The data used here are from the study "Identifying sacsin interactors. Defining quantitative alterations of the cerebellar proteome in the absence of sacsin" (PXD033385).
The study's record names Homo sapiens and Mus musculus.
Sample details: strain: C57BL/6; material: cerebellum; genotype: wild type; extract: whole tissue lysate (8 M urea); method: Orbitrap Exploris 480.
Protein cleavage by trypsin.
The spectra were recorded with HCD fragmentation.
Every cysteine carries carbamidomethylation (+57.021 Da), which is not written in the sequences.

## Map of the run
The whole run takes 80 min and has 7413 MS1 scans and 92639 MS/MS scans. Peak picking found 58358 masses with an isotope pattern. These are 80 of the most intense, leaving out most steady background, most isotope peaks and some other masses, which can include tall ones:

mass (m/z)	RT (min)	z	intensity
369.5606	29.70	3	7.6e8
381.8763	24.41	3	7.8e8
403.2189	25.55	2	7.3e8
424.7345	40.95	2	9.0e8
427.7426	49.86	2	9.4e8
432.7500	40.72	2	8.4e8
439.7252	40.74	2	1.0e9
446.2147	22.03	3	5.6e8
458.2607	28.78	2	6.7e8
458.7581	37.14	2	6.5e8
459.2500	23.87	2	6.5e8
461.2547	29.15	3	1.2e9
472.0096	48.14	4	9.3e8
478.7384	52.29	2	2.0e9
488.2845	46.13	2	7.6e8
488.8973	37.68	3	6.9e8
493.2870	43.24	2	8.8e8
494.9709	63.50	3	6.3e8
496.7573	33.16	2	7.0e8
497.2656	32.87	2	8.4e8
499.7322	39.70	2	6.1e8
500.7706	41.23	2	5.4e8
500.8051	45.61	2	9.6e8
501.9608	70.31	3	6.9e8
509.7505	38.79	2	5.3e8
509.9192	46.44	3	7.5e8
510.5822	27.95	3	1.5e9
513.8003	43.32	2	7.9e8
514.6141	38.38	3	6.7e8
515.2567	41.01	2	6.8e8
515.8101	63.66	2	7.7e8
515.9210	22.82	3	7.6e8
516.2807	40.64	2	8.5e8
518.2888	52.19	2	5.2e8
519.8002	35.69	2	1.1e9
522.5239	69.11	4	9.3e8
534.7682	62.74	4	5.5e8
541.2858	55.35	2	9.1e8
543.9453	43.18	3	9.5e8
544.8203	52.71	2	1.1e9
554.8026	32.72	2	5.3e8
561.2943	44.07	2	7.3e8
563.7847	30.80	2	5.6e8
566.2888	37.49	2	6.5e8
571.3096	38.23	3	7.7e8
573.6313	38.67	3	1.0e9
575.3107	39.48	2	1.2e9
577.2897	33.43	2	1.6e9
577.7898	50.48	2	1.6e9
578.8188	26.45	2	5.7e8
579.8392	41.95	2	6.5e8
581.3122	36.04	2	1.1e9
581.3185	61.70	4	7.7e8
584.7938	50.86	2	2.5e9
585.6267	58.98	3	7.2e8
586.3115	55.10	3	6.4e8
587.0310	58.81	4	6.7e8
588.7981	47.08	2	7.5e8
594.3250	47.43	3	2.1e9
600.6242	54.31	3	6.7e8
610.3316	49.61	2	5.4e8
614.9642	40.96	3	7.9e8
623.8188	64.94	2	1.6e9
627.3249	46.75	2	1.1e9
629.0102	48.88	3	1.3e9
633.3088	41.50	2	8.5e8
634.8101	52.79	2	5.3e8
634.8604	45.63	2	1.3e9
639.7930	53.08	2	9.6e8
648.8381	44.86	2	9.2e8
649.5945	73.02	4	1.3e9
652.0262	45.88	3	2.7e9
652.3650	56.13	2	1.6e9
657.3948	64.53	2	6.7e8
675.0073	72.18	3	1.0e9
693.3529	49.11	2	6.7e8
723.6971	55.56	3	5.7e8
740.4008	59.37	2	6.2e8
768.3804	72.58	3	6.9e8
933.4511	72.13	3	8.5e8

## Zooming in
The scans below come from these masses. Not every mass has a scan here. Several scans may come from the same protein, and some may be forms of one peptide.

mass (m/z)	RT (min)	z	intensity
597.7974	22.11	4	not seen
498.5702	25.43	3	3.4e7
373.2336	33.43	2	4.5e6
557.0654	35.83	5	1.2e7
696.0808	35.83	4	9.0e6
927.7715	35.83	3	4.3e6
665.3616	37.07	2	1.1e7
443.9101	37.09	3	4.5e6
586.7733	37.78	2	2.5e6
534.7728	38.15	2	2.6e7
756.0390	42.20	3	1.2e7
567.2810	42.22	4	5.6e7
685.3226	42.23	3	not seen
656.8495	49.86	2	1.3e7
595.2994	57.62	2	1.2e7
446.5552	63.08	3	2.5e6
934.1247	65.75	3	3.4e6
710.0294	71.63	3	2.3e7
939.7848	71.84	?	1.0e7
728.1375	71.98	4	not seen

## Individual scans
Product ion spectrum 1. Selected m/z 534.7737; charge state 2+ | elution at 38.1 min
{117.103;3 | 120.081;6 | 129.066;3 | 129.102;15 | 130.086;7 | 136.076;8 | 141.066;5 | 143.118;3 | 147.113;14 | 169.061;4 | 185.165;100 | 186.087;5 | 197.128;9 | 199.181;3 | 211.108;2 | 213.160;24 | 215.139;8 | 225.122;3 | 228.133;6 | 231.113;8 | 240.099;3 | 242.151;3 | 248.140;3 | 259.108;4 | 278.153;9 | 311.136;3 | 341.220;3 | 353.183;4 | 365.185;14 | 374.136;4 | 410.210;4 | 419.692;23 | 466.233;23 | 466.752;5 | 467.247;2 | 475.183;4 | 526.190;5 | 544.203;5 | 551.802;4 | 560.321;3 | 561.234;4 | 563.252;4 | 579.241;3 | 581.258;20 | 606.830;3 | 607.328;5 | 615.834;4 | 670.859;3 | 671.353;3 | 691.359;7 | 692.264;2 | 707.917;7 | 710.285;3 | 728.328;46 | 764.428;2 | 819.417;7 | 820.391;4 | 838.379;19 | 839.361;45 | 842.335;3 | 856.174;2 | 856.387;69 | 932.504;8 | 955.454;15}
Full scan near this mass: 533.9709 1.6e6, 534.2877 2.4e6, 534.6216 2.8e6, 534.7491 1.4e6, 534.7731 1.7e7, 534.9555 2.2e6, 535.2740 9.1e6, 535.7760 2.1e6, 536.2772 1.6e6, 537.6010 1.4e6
Suggested sequence: LVQFDTSMK
P(correct): 99%
Matched peaks: {"y1": 147.113, "y2": 278.153, "y3": 365.185, "y4": 466.233, "y5": 581.258, "y6": 728.328, "y7": 856.387, "y8": 955.454, "b2": 213.160, "b3": 341.220, "y1-H2O": 129.102, "y1-NH3": 130.086, "y5-H2O": 563.252, "y7-H2O": 838.379, "y7-NH3": 839.361, "y7-H2O++": 419.692, "a2": 185.165, "internal VQ": 228.133, "imm. F": 120.081}

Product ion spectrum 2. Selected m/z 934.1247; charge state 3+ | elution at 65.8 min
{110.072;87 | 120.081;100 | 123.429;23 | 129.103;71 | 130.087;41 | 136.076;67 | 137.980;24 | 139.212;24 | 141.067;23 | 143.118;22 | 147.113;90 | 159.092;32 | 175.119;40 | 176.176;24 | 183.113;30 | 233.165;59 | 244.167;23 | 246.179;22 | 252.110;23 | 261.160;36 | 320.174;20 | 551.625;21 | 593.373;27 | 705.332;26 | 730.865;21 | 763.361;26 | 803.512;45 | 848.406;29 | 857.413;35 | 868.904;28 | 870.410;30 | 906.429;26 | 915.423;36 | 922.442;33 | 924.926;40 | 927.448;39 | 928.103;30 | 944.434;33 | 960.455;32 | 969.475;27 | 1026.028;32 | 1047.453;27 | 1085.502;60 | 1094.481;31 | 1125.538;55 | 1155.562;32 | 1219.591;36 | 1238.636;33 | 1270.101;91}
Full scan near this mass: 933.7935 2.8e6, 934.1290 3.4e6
Suggested sequence: not identified

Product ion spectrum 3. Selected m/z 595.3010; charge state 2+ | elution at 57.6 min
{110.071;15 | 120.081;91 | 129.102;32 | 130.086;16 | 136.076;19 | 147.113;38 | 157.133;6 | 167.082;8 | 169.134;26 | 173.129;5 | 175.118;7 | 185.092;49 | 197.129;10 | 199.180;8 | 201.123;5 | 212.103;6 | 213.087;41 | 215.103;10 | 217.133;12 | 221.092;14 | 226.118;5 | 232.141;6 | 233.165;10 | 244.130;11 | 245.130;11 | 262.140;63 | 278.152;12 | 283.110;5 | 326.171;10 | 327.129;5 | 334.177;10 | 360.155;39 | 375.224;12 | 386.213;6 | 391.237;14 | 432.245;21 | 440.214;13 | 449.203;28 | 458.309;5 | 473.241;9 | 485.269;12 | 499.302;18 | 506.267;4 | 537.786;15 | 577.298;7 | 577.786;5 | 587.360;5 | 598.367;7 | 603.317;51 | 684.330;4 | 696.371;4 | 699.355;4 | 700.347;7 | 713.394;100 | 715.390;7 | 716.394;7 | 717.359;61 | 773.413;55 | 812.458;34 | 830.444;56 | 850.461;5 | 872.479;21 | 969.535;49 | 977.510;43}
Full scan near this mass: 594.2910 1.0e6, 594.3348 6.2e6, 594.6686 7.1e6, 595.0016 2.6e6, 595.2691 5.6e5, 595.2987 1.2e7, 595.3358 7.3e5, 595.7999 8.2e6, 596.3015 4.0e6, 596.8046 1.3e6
Suggested sequence: DPFLNPDLMK
P(correct): 99%
Matched peaks: {"y1": 147.113, "y2": 278.152, "y3": 391.237, "y4": 506.267, "y5": 603.317, "y6": 717.359, "y7": 830.444, "y8": 977.510, "y9++": 537.786, "b2": 213.087, "b3": 360.155, "b4": 473.241, "b6": 684.330, "y1-H2O": 129.102, "y1-NH3": 130.086, "y6-H2O": 699.355, "a2": 185.092, "internal NP": 212.103, "internal PF-CO": 217.133, "internal PF": 245.130, "internal PDL": 326.171, "internal NPD": 327.129, "internal LNPD": 440.214, "imm. F": 120.081}
Another precursor seems to contribute: RTGAIVDVPVGEELLGR (3+, m/z 594.34): y1 175.118, y2 232.141, b4 386.213, y4 458.309, b5 499.302, b6 598.367, b7 713.394, y6 716.394, y7 773.413, b8 812.458, y8 872.479, y9 969.535

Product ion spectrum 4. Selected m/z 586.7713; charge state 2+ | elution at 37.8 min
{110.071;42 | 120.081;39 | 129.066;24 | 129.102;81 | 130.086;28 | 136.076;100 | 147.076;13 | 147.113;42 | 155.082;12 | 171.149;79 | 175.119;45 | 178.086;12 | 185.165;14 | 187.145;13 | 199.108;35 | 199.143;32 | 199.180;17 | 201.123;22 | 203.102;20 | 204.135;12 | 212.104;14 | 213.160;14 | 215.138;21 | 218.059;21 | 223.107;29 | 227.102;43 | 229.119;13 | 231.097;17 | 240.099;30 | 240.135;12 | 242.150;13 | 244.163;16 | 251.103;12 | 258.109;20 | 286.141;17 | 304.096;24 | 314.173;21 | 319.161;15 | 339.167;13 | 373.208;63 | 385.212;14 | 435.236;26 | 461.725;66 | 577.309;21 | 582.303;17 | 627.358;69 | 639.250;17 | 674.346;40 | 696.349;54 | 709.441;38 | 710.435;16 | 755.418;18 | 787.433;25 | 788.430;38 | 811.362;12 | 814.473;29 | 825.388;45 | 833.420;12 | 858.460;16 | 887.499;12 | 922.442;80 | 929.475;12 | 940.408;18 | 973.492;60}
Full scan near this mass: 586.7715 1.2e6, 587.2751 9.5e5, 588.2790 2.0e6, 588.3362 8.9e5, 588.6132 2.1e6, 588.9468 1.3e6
Suggested sequence: YSPENFPYR
P(correct): 99%
Matched peaks: {"y1": 175.119, "y3": 435.236, "y4": 582.303, "y5": 696.349, "y6": 825.388, "y7": 922.442, "y7++": 461.725, "b2": 251.103, "a2": 223.107, "imm. F": 120.081, "imm. Y": 136.076}
Another precursor seems to contribute: VVDALGNAIDGK (2+, m/z 586.32): y1 147.113, b2 199.143, y2 204.135, b3 314.173, y3 319.161, y7 674.346, y8 787.433, y10 973.492

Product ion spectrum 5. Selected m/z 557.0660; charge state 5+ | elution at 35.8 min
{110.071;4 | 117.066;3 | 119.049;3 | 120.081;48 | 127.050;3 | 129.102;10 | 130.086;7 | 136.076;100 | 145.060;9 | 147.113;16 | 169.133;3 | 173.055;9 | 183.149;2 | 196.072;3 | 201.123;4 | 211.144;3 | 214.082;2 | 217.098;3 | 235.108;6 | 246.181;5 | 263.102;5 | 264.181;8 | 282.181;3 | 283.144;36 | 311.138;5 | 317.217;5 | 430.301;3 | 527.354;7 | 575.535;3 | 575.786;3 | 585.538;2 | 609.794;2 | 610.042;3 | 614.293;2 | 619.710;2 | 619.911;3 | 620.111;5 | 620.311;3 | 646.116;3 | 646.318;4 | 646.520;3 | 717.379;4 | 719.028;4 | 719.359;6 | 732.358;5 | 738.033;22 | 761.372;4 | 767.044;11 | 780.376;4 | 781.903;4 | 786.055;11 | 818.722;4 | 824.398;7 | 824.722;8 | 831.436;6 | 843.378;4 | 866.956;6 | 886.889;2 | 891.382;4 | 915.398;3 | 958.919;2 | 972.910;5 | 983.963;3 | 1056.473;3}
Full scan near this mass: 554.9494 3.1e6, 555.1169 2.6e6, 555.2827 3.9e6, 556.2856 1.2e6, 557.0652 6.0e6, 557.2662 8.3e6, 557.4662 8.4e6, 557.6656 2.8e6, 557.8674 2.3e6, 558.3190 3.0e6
Suggested sequence: YFDGSGGNNHAVEHYRETGYPLAVK
P(correct): 99%
Matched peaks: {"y1": 147.113, "y2": 246.181, "y3": 317.217, "y4": 430.301, "y5": 527.354, "y5++": 264.181, "y12++": 717.379, "y13++": 781.903, "y14++": 831.436, "y15++": 866.956, "y19+++": 719.028, "y20+++": 738.033, "y21+++": 767.044, "y22+++": 786.055, "y23+++": 824.398, "b2": 311.138, "y1-H2O": 129.102, "y1-NH3": 130.086, "a2": 283.144, "internal GS-CO": 117.066, "internal GS-H2O": 127.050, "internal GS": 145.060, "internal DG": 173.055, "internal PL-CO": 183.149, "internal PL": 211.144, "internal FD-CO": 235.108, "internal FD": 263.102, "internal PLA": 282.181, "imm. H": 110.071, "imm. F": 120.081, "imm. Y": 136.076, "y19+++ iso1": 719.359}

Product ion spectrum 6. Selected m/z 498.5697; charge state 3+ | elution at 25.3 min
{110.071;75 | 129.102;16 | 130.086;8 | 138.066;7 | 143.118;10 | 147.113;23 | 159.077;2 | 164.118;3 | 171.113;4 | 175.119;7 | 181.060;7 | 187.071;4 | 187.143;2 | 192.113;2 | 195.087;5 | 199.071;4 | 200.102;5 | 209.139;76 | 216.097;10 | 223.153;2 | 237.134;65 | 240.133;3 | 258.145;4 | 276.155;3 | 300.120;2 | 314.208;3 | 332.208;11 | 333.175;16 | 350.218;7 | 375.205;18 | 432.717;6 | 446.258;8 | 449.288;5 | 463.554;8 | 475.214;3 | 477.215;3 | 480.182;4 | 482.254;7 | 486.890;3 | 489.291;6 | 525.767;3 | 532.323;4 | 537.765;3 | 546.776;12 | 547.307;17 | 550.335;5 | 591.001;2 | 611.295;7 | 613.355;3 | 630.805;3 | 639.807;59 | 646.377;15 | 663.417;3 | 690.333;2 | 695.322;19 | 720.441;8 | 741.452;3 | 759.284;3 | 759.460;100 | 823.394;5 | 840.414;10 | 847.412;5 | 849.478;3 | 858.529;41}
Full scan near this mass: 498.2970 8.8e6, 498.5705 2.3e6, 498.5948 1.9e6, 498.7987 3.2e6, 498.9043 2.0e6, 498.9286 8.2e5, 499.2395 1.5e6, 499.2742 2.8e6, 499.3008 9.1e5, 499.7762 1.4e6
Suggested sequence: SQGEEVDFARAER
P(correct): 99%
Matched peaks: {"y1": 175.119, "y7++": 432.717, "y8++": 482.254, "y9++": 546.776, "y10++": 611.295, "y11++": 639.807, "b2": 216.097, "y7-NH3": 847.412, "y9-H2O++": 537.765, "y11-H2O++": 630.805, "y12-NH3++": 695.322, "b2-NH3": 199.071}
Another precursor seems to contribute: HVLVTLGEK (2+, m/z 498.30): y1 147.113, b2 237.134, y2 276.155, y3 333.175, b3 350.218, y4 446.258, b4 449.288, y5 547.307, b5 550.335, y6 646.377, b6 663.417, b7 720.441, y7 759.460, b8 849.478, y8 858.529

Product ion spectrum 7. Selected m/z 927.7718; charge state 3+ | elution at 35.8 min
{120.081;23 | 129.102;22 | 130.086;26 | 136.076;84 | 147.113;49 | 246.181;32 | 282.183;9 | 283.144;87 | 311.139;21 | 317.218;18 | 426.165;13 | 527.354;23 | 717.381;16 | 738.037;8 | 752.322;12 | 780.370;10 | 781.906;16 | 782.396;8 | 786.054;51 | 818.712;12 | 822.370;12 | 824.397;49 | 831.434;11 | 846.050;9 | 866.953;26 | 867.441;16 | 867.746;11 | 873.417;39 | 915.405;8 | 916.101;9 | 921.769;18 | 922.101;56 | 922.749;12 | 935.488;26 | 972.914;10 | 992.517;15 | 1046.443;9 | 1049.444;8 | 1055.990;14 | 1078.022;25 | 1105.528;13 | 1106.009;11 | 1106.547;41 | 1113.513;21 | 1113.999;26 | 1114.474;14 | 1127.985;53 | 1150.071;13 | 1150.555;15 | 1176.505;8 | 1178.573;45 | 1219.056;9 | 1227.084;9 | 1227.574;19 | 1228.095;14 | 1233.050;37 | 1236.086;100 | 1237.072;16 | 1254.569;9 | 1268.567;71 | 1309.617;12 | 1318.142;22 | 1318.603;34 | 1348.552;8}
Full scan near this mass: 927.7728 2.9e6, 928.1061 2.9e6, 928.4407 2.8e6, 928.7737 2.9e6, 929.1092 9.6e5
Same neutral mass as scan 5, in a different charge state and at about the same time. The peaks in common include that scan's y3, y5, y12++, y13++, y14++, y15++, y22+++ and y23+++.
Suggested sequence: YFDGSGGNNHAVEHYRETGYPLAVK
P(correct): 99%
Matched peaks: {"y1": 147.113, "y2": 246.181, "y3": 317.218, "y5": 527.354, "y12++": 717.381, "y13++": 781.906, "y14++": 831.434, "y15++": 866.953, "y16++": 935.488, "y20++": 1106.547, "y21++": 1150.071, "y22++": 1178.573, "y22+++": 786.054, "y23++": 1236.086, "y23+++": 824.397, "y24++": 1309.617, "y24+++": 873.417, "b2": 311.139, "b3": 426.165, "b13": 1348.552, "b19++": 1046.443, "b20++": 1127.985, "b21++": 1176.505, "b22++": 1233.050, "b23++": 1268.567, "y1-H2O": 129.102, "y1-NH3": 130.086, "y23-H2O++": 1227.084, "y23-NH3++": 1227.574, "a2": 283.144, "precursor-H2O+++": 921.769, "precursor-NH3+++": 922.101, "internal PLA": 282.183, "imm. F": 120.081, "imm. Y": 136.076}

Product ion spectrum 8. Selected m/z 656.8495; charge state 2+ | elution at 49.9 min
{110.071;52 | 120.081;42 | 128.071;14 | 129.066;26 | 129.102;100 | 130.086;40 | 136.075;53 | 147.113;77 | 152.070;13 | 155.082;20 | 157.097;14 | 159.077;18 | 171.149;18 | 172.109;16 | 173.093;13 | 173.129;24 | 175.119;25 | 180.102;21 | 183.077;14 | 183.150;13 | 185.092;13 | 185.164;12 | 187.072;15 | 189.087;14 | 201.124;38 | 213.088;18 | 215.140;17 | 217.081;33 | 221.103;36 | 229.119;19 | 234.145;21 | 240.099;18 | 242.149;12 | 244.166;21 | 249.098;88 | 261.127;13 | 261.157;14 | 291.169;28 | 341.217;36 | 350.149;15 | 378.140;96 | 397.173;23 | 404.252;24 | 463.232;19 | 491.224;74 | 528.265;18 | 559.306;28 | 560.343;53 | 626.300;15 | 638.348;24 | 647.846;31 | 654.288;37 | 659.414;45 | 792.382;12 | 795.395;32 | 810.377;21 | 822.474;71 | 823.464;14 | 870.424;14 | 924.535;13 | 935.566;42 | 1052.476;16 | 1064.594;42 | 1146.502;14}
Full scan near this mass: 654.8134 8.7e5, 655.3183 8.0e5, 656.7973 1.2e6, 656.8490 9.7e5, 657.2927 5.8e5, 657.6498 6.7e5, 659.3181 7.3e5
Suggested sequence: [-17.0265]-QHELYVGVLGSK
P(correct): 99%
Matched peaks: {"y1": 147.113, "y2": 234.145, "y3": 291.169, "y4": 404.252, "y6": 560.343, "y7": 659.414, "y8": 822.474, "y9": 935.566, "y10": 1064.594, "b2": 249.098, "b3": 378.140, "b4": 491.224, "b5": 654.288, "b7": 810.377, "y1-H2O": 129.102, "y1-NH3": 130.086, "b7-H2O": 792.382, "b7-NH3++": 397.173, "a2": 221.103, "a3": 350.149, "a4": 463.232, "precursor-H2O++": 647.846, "internal VG": 157.097, "imm. H": 110.071, "imm. Y": 136.075}

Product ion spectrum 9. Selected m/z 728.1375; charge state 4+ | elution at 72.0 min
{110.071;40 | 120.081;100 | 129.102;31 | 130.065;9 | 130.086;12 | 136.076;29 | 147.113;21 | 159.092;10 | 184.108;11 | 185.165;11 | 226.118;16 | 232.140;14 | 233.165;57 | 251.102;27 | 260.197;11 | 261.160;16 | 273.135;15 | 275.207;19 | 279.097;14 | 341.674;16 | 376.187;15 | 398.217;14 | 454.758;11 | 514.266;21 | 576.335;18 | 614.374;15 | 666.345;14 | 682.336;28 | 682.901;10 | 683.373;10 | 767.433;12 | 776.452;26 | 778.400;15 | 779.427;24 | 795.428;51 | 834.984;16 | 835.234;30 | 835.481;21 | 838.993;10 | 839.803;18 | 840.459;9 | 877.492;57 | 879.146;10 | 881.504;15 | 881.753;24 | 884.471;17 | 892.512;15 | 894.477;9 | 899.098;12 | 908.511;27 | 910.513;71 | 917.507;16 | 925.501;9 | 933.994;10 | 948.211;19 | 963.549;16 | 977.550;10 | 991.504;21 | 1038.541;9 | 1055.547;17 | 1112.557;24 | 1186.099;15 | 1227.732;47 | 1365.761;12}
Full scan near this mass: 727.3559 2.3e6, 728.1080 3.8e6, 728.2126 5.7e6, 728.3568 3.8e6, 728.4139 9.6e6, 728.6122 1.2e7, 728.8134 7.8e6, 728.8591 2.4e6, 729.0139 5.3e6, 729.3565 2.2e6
Suggested sequence: unassigned

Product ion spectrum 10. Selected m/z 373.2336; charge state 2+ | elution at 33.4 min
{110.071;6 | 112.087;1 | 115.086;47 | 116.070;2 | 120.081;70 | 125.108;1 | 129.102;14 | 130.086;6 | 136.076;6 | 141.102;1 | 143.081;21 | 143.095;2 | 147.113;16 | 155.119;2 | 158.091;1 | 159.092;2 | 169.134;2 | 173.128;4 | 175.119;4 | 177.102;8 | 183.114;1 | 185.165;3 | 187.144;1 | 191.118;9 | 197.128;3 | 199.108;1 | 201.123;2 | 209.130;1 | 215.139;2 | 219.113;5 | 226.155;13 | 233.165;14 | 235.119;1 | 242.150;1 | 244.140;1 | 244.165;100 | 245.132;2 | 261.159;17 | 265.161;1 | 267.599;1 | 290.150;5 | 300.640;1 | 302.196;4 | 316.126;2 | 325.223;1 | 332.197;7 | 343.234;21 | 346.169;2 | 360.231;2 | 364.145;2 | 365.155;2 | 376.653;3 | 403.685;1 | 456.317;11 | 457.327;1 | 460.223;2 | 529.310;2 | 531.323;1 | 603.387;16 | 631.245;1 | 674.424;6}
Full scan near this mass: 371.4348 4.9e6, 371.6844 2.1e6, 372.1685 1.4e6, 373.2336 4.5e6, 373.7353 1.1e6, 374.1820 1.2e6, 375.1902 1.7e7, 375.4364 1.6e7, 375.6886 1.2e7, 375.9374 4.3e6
Suggested sequence: AAFLVPK
P(correct): 99%
Matched peaks: {"y1": 147.113, "y2": 244.165, "y3": 343.234, "y4": 456.317, "y5": 603.387, "y5++": 302.196, "y6": 674.424, "b2": 143.081, "b3": 290.150, "y1-H2O": 129.102, "y1-NH3": 130.086, "y2-H2O": 226.155, "y3-H2O": 325.223, "a2": 115.086, "internal VP-CO": 169.134, "internal AF-CO": 191.118, "internal VP": 197.128, "internal AF": 219.113, "internal FL-CO": 233.165, "internal FL": 261.159, "internal AFL": 332.197, "internal FLV": 360.231, "imm. F": 120.081}

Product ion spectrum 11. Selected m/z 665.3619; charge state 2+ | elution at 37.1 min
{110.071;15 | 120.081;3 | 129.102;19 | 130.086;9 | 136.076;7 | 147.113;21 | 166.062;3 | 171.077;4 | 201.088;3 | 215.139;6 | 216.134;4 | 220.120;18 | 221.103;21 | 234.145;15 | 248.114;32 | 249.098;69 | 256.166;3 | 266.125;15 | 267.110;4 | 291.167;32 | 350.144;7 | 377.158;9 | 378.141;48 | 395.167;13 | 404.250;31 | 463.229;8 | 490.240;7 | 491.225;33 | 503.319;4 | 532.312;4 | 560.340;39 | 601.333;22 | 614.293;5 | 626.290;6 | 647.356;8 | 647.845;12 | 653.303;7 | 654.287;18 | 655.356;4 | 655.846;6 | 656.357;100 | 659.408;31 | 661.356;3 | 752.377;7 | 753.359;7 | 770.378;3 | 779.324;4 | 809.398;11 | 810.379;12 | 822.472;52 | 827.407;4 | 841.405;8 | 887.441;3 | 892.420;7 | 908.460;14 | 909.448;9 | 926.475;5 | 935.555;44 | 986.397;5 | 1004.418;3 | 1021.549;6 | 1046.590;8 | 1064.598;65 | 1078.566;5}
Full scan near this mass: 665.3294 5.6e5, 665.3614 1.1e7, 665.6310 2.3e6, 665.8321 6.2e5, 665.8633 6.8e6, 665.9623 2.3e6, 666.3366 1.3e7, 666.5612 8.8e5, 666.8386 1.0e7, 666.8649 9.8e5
Relative to scan 8, the neutral mass is about 17.02 Da heavier. Shared peaks include scan 8's y2, y3, y4, y6, y7, y8, y9 and y10. Moved by the same mass: scan 8's b2 to 266.125, b3 to 395.167, b7 to 827.407.
Suggested sequence: QHELYVGVLGSK
P(correct): 99%
Matched peaks: {"y1": 147.113, "y2": 234.145, "y3": 291.167, "y4": 404.250, "y5": 503.319, "y6": 560.340, "y7": 659.408, "y8": 822.472, "y9": 935.555, "y10": 1064.598, "y11++": 601.333, "b2": 266.125, "b3": 395.167, "b6": 770.378, "b7": 827.407, "b8": 926.475, "y1-H2O": 129.102, "y1-NH3": 130.086, "y2-H2O": 216.134, "y10-H2O": 1046.590, "b2-H2O": 248.114, "b2-NH3": 249.098, "b3-H2O": 377.158, "b3-NH3": 378.141, "b4-H2O": 490.240, "b4-NH3": 491.225, "b5-H2O": 653.303, "b5-NH3": 654.287, "b6-H2O": 752.377, "b6-NH3": 753.359, "b7-H2O": 809.398, "b7-NH3": 810.379, "b8-H2O": 908.460, "b8-NH3": 909.448, "b9-H2O": 1021.549, "b10-H2O": 1078.566, "precursor-H2O++": 656.357, "internal VGV": 256.166, "internal HE": 267.110, "imm. H": 110.071, "imm. Y": 136.076}

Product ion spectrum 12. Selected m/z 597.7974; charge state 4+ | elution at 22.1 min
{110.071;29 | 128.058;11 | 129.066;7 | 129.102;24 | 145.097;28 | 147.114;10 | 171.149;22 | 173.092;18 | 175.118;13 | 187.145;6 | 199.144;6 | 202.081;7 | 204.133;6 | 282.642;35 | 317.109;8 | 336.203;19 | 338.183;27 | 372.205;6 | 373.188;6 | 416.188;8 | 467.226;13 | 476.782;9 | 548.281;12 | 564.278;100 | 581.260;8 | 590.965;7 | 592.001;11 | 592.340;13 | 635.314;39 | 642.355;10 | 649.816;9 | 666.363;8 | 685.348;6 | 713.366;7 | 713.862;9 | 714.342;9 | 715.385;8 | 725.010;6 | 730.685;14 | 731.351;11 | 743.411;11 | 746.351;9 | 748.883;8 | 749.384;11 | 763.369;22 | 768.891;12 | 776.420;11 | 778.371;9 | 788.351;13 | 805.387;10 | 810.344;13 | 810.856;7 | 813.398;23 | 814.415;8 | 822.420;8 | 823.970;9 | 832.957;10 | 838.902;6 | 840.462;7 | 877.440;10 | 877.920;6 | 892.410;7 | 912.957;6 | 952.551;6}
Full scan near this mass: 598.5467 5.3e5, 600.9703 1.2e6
Suggested sequence: VVHLYRNGKDQDAEQAPEYR
P(correct): 99%
Matched peaks: {"y1": 175.118, "y2": 338.183, "y3": 467.226, "y4": 564.278, "y4++": 282.642, "y5": 635.314, "y6": 763.369, "y7": 892.410, "y14++": 810.856, "y18+++": 730.685, "b2": 199.144, "b3": 336.203, "b12++": 713.366, "b13++": 748.883, "b14++": 813.398, "b15++": 877.440, "b16++": 912.957, "y6-NH3": 746.351, "y6-H2O++": 373.188, "a2": 171.149, "imm. H": 110.071, "b12++ iso1": 713.862, "b13++ iso1": 749.384}

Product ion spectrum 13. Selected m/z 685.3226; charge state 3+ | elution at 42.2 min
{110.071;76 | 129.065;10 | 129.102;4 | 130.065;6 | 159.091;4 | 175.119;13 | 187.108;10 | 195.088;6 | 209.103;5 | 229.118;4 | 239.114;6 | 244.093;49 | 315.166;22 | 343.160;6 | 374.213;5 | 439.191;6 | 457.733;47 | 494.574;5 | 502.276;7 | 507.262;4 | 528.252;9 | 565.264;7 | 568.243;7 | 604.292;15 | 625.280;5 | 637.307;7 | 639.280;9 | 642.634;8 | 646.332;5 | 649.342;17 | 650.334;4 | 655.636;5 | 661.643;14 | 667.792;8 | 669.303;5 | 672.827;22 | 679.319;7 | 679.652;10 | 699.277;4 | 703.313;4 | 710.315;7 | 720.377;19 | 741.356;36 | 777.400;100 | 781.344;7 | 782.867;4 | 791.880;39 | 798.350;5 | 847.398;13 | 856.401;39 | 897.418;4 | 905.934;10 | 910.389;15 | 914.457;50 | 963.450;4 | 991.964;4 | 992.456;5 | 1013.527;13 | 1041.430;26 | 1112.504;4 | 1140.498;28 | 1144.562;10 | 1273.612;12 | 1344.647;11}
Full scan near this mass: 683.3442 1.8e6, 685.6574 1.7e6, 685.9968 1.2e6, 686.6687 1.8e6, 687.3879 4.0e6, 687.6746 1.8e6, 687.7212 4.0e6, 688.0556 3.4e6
Suggested sequence: AGDVETHAEMVHGAFQAQR
P(correct): 99%
Matched peaks: {"y1": 175.119, "y3": 374.213, "y4": 502.276, "y5": 649.342, "y6": 720.377, "y7": 777.400, "y8": 914.457, "y8++": 457.733, "y9": 1013.527, "y9++": 507.262, "y10": 1144.562, "y11": 1273.612, "y11++": 637.307, "y12": 1344.647, "y12++": 672.827, "y13++": 741.356, "y14++": 791.880, "y15++": 856.401, "y16++": 905.934, "y16+++": 604.292, "y17++": 963.450, "y17+++": 642.634, "y18++": 991.964, "y18+++": 661.643, "b2": 129.065, "b3": 244.093, "b4": 343.160, "b7": 710.315, "b8": 781.344, "b9": 910.389, "b10": 1041.430, "b11": 1140.498, "b12++": 639.280, "b13++": 667.792, "b14++": 703.313, "y15-H2O++": 847.398, "a4": 315.166, "a11": 1112.504, "precursor-H2O+++": 679.319, "precursor-NH3+++": 679.652, "internal HG": 195.088, "internal HA": 209.103, "internal VE": 229.118, "internal TH": 239.114, "internal ETHA": 439.191, "imm. H": 110.071}

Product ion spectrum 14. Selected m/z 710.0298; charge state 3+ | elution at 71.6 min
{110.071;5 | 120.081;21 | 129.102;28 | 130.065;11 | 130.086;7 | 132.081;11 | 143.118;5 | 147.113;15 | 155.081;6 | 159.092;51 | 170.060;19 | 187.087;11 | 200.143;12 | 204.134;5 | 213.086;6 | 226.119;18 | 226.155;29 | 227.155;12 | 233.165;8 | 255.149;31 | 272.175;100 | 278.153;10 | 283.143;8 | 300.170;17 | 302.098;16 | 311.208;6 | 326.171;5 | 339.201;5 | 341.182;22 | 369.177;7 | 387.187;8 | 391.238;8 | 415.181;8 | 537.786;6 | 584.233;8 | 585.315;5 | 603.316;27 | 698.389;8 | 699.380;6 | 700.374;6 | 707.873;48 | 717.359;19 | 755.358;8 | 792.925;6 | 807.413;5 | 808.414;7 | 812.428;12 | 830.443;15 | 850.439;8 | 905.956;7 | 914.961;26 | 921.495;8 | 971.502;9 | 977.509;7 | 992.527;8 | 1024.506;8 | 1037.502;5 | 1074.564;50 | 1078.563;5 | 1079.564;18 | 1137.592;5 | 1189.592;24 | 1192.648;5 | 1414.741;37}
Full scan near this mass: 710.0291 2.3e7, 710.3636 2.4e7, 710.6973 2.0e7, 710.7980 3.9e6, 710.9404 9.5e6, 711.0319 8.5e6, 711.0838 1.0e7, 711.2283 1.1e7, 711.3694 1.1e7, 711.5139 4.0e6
Relative to scan 3, the neutral mass is about 938.48 Da heavier. Recurring here: scan 3's y1, y2, y3, y5, y6, y7, y8 and y9++.
Suggested sequence: WIEDGIPKDPFLNPDLMK
P(correct): 99%
Matched peaks: {"y1": 147.113, "y2": 278.153, "y3": 391.238, "y5": 603.316, "y6": 717.359, "y7": 830.443, "y8": 977.509, "y9": 1074.564, "y9++": 537.786, "y10": 1189.592, "y12": 1414.741, "y12++": 707.873, "y14++": 792.925, "y15++": 850.439, "y16++": 914.961, "y17++": 971.502, "b2": 300.170, "y1-H2O": 129.102, "y1-NH3": 130.086, "y7-H2O": 812.428, "y16-H2O++": 905.956, "b9-NH3": 1037.502, "a2": 272.175, "internal DP": 213.086, "internal PK": 226.155, "internal EDG": 302.098, "internal PDL": 326.171, "internal PKD": 341.182, "internal IEDG": 415.181, "internal PKDPFL": 698.389, "imm. F": 120.081, "imm. W": 159.092}

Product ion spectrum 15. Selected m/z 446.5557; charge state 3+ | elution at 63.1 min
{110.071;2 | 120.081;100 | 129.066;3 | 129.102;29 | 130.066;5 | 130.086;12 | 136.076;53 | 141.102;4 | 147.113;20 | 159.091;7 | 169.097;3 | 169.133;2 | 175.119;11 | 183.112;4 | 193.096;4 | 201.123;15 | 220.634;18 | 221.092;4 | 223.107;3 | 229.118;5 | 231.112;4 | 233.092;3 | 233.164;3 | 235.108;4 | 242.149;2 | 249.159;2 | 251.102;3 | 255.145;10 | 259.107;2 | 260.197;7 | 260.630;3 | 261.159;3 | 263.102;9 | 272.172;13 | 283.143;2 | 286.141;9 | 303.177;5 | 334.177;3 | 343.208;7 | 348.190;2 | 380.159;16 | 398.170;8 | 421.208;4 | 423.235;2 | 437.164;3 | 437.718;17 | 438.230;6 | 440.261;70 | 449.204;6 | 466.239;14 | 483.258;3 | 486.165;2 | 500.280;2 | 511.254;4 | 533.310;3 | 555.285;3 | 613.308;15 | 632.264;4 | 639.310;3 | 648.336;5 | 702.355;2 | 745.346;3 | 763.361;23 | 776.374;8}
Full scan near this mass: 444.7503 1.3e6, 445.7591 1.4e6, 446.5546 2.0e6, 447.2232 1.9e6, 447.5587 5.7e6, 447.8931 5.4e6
Suggested sequence: DLGYIYFYQR
P(correct): 99%
Matched peaks: {"y1": 175.119, "y2": 303.177, "y3": 466.239, "y4": 613.308, "y5": 776.374, "b2": 229.118, "b3": 286.141, "b4": 449.204, "a2": 201.123, "a4": 421.208, "internal LGY": 334.177, "imm. F": 120.081, "imm. Y": 136.076}

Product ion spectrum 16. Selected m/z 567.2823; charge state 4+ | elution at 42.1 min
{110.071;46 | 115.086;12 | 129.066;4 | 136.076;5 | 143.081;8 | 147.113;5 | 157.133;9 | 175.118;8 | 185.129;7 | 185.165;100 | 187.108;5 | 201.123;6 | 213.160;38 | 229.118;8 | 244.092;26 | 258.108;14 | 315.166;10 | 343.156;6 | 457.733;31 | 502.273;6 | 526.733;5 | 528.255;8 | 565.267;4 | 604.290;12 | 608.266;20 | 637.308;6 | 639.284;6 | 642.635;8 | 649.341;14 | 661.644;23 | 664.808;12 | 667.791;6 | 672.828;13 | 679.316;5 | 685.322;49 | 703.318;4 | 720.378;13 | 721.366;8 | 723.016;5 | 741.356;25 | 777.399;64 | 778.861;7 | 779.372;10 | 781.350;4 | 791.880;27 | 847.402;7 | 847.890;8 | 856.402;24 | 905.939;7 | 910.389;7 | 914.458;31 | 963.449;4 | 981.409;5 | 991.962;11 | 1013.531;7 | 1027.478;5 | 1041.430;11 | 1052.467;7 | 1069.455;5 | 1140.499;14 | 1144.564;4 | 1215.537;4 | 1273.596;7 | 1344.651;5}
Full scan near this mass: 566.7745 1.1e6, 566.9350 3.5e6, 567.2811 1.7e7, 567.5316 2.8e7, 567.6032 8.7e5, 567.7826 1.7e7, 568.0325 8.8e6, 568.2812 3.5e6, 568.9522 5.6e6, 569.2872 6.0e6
Against scan 13, this peptide measures about 212.15 Da heavier. Shared peaks include scan 13's y14++, y15++, y16++, y16+++, y17++, y17+++, y18++ and y18+++.
Suggested sequence: VLAGDVETHAEMVHGAFQAQR
P(correct): 99%
Matched peaks: {"y1": 175.118, "y4": 502.273, "y5": 649.341, "y6": 720.378, "y7": 777.399, "y8": 914.458, "y8++": 457.733, "y9": 1013.531, "y10": 1144.564, "y11++": 637.308, "y12": 1344.651, "y12++": 672.828, "y13++": 741.356, "y14++": 791.880, "y14+++": 528.255, "y15++": 856.402, "y16++": 905.939, "y16+++": 604.290, "y17++": 963.449, "y17+++": 642.635, "y18++": 991.962, "y18+++": 661.644, "y19++": 1027.478, "y19+++": 685.322, "y20+++": 723.016, "b2": 213.160, "y15-H2O++": 847.402, "y15-NH3++": 847.890, "a2": 185.165, "internal AG": 129.066, "internal LA-CO": 157.133, "internal LA": 185.129, "internal VE-CO": 201.123, "internal VE": 229.118, "internal AGD": 244.092, "imm. H": 110.071}

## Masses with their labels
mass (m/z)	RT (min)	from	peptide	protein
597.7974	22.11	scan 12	VVHLYRNGKDQDAEQAPEYR	Mog
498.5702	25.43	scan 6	SQGEEVDFARAER	Ddah1
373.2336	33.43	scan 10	AAFLVPK	a variant or close relative of Rab3gap2
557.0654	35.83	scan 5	YFDGSGGNNHAVEHYRETGYPLAVK	Usp5
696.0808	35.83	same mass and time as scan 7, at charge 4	YFDGSGGNNHAVEHYRETGYPLAVK	Usp5
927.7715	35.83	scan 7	YFDGSGGNNHAVEHYRETGYPLAVK	Usp5
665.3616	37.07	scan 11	QHELYVGVLGSK	Ddah1
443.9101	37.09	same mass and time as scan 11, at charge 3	QHELYVGVLGSK	Ddah1
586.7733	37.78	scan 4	YSPENFPYR	Tbcel
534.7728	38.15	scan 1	LVQFDTSMK	Mtarc2
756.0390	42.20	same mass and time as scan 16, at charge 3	VLAGDVETHAEMVHGAFQAQR	Cap2
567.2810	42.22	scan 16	VLAGDVETHAEMVHGAFQAQR	Cap2
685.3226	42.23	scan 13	AGDVETHAEMVHGAFQAQR	Cap2
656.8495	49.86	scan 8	[-17.0265]-QHELYVGVLGSK	Ddah1
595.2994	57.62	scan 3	DPFLNPDLMK	Gng13
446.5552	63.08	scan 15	DLGYIYFYQR	Usp5
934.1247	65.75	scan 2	unknown	-
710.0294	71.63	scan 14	WIEDGIPKDPFLNPDLMK	Gng13
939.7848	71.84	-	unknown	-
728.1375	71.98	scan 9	unknown	-

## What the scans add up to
- Scans 3 and 14: 2 peptides of Guanine nucleotide-binding protein G(I)/G(S)/G(O) subunit gamma-13 (Gng13, Q9JMF3). These scans cover residues 37-54 of its 67 residues.
- Scans 5, 7 and 15: 2 peptides of Ubiquitin carboxyl-terminal hydrolase 5 (Usp5, P56399). These scans cover residues 223-247 and 846-855 of its 858 residues.
- Scans 6, 8 and 11: 2 peptides of N(G),N(G)-dimethylarginine dimethylaminohydrolase 1 (Ddah1, Q9CWS0). These scans cover residues 33-57 of its 285 residues.
- Scans 13 and 16: 2 peptides of Adenylyl cyclase-associated protein 2 (Cap2, Q9CYT6). These scans cover residues 66-86 of its 476 residues.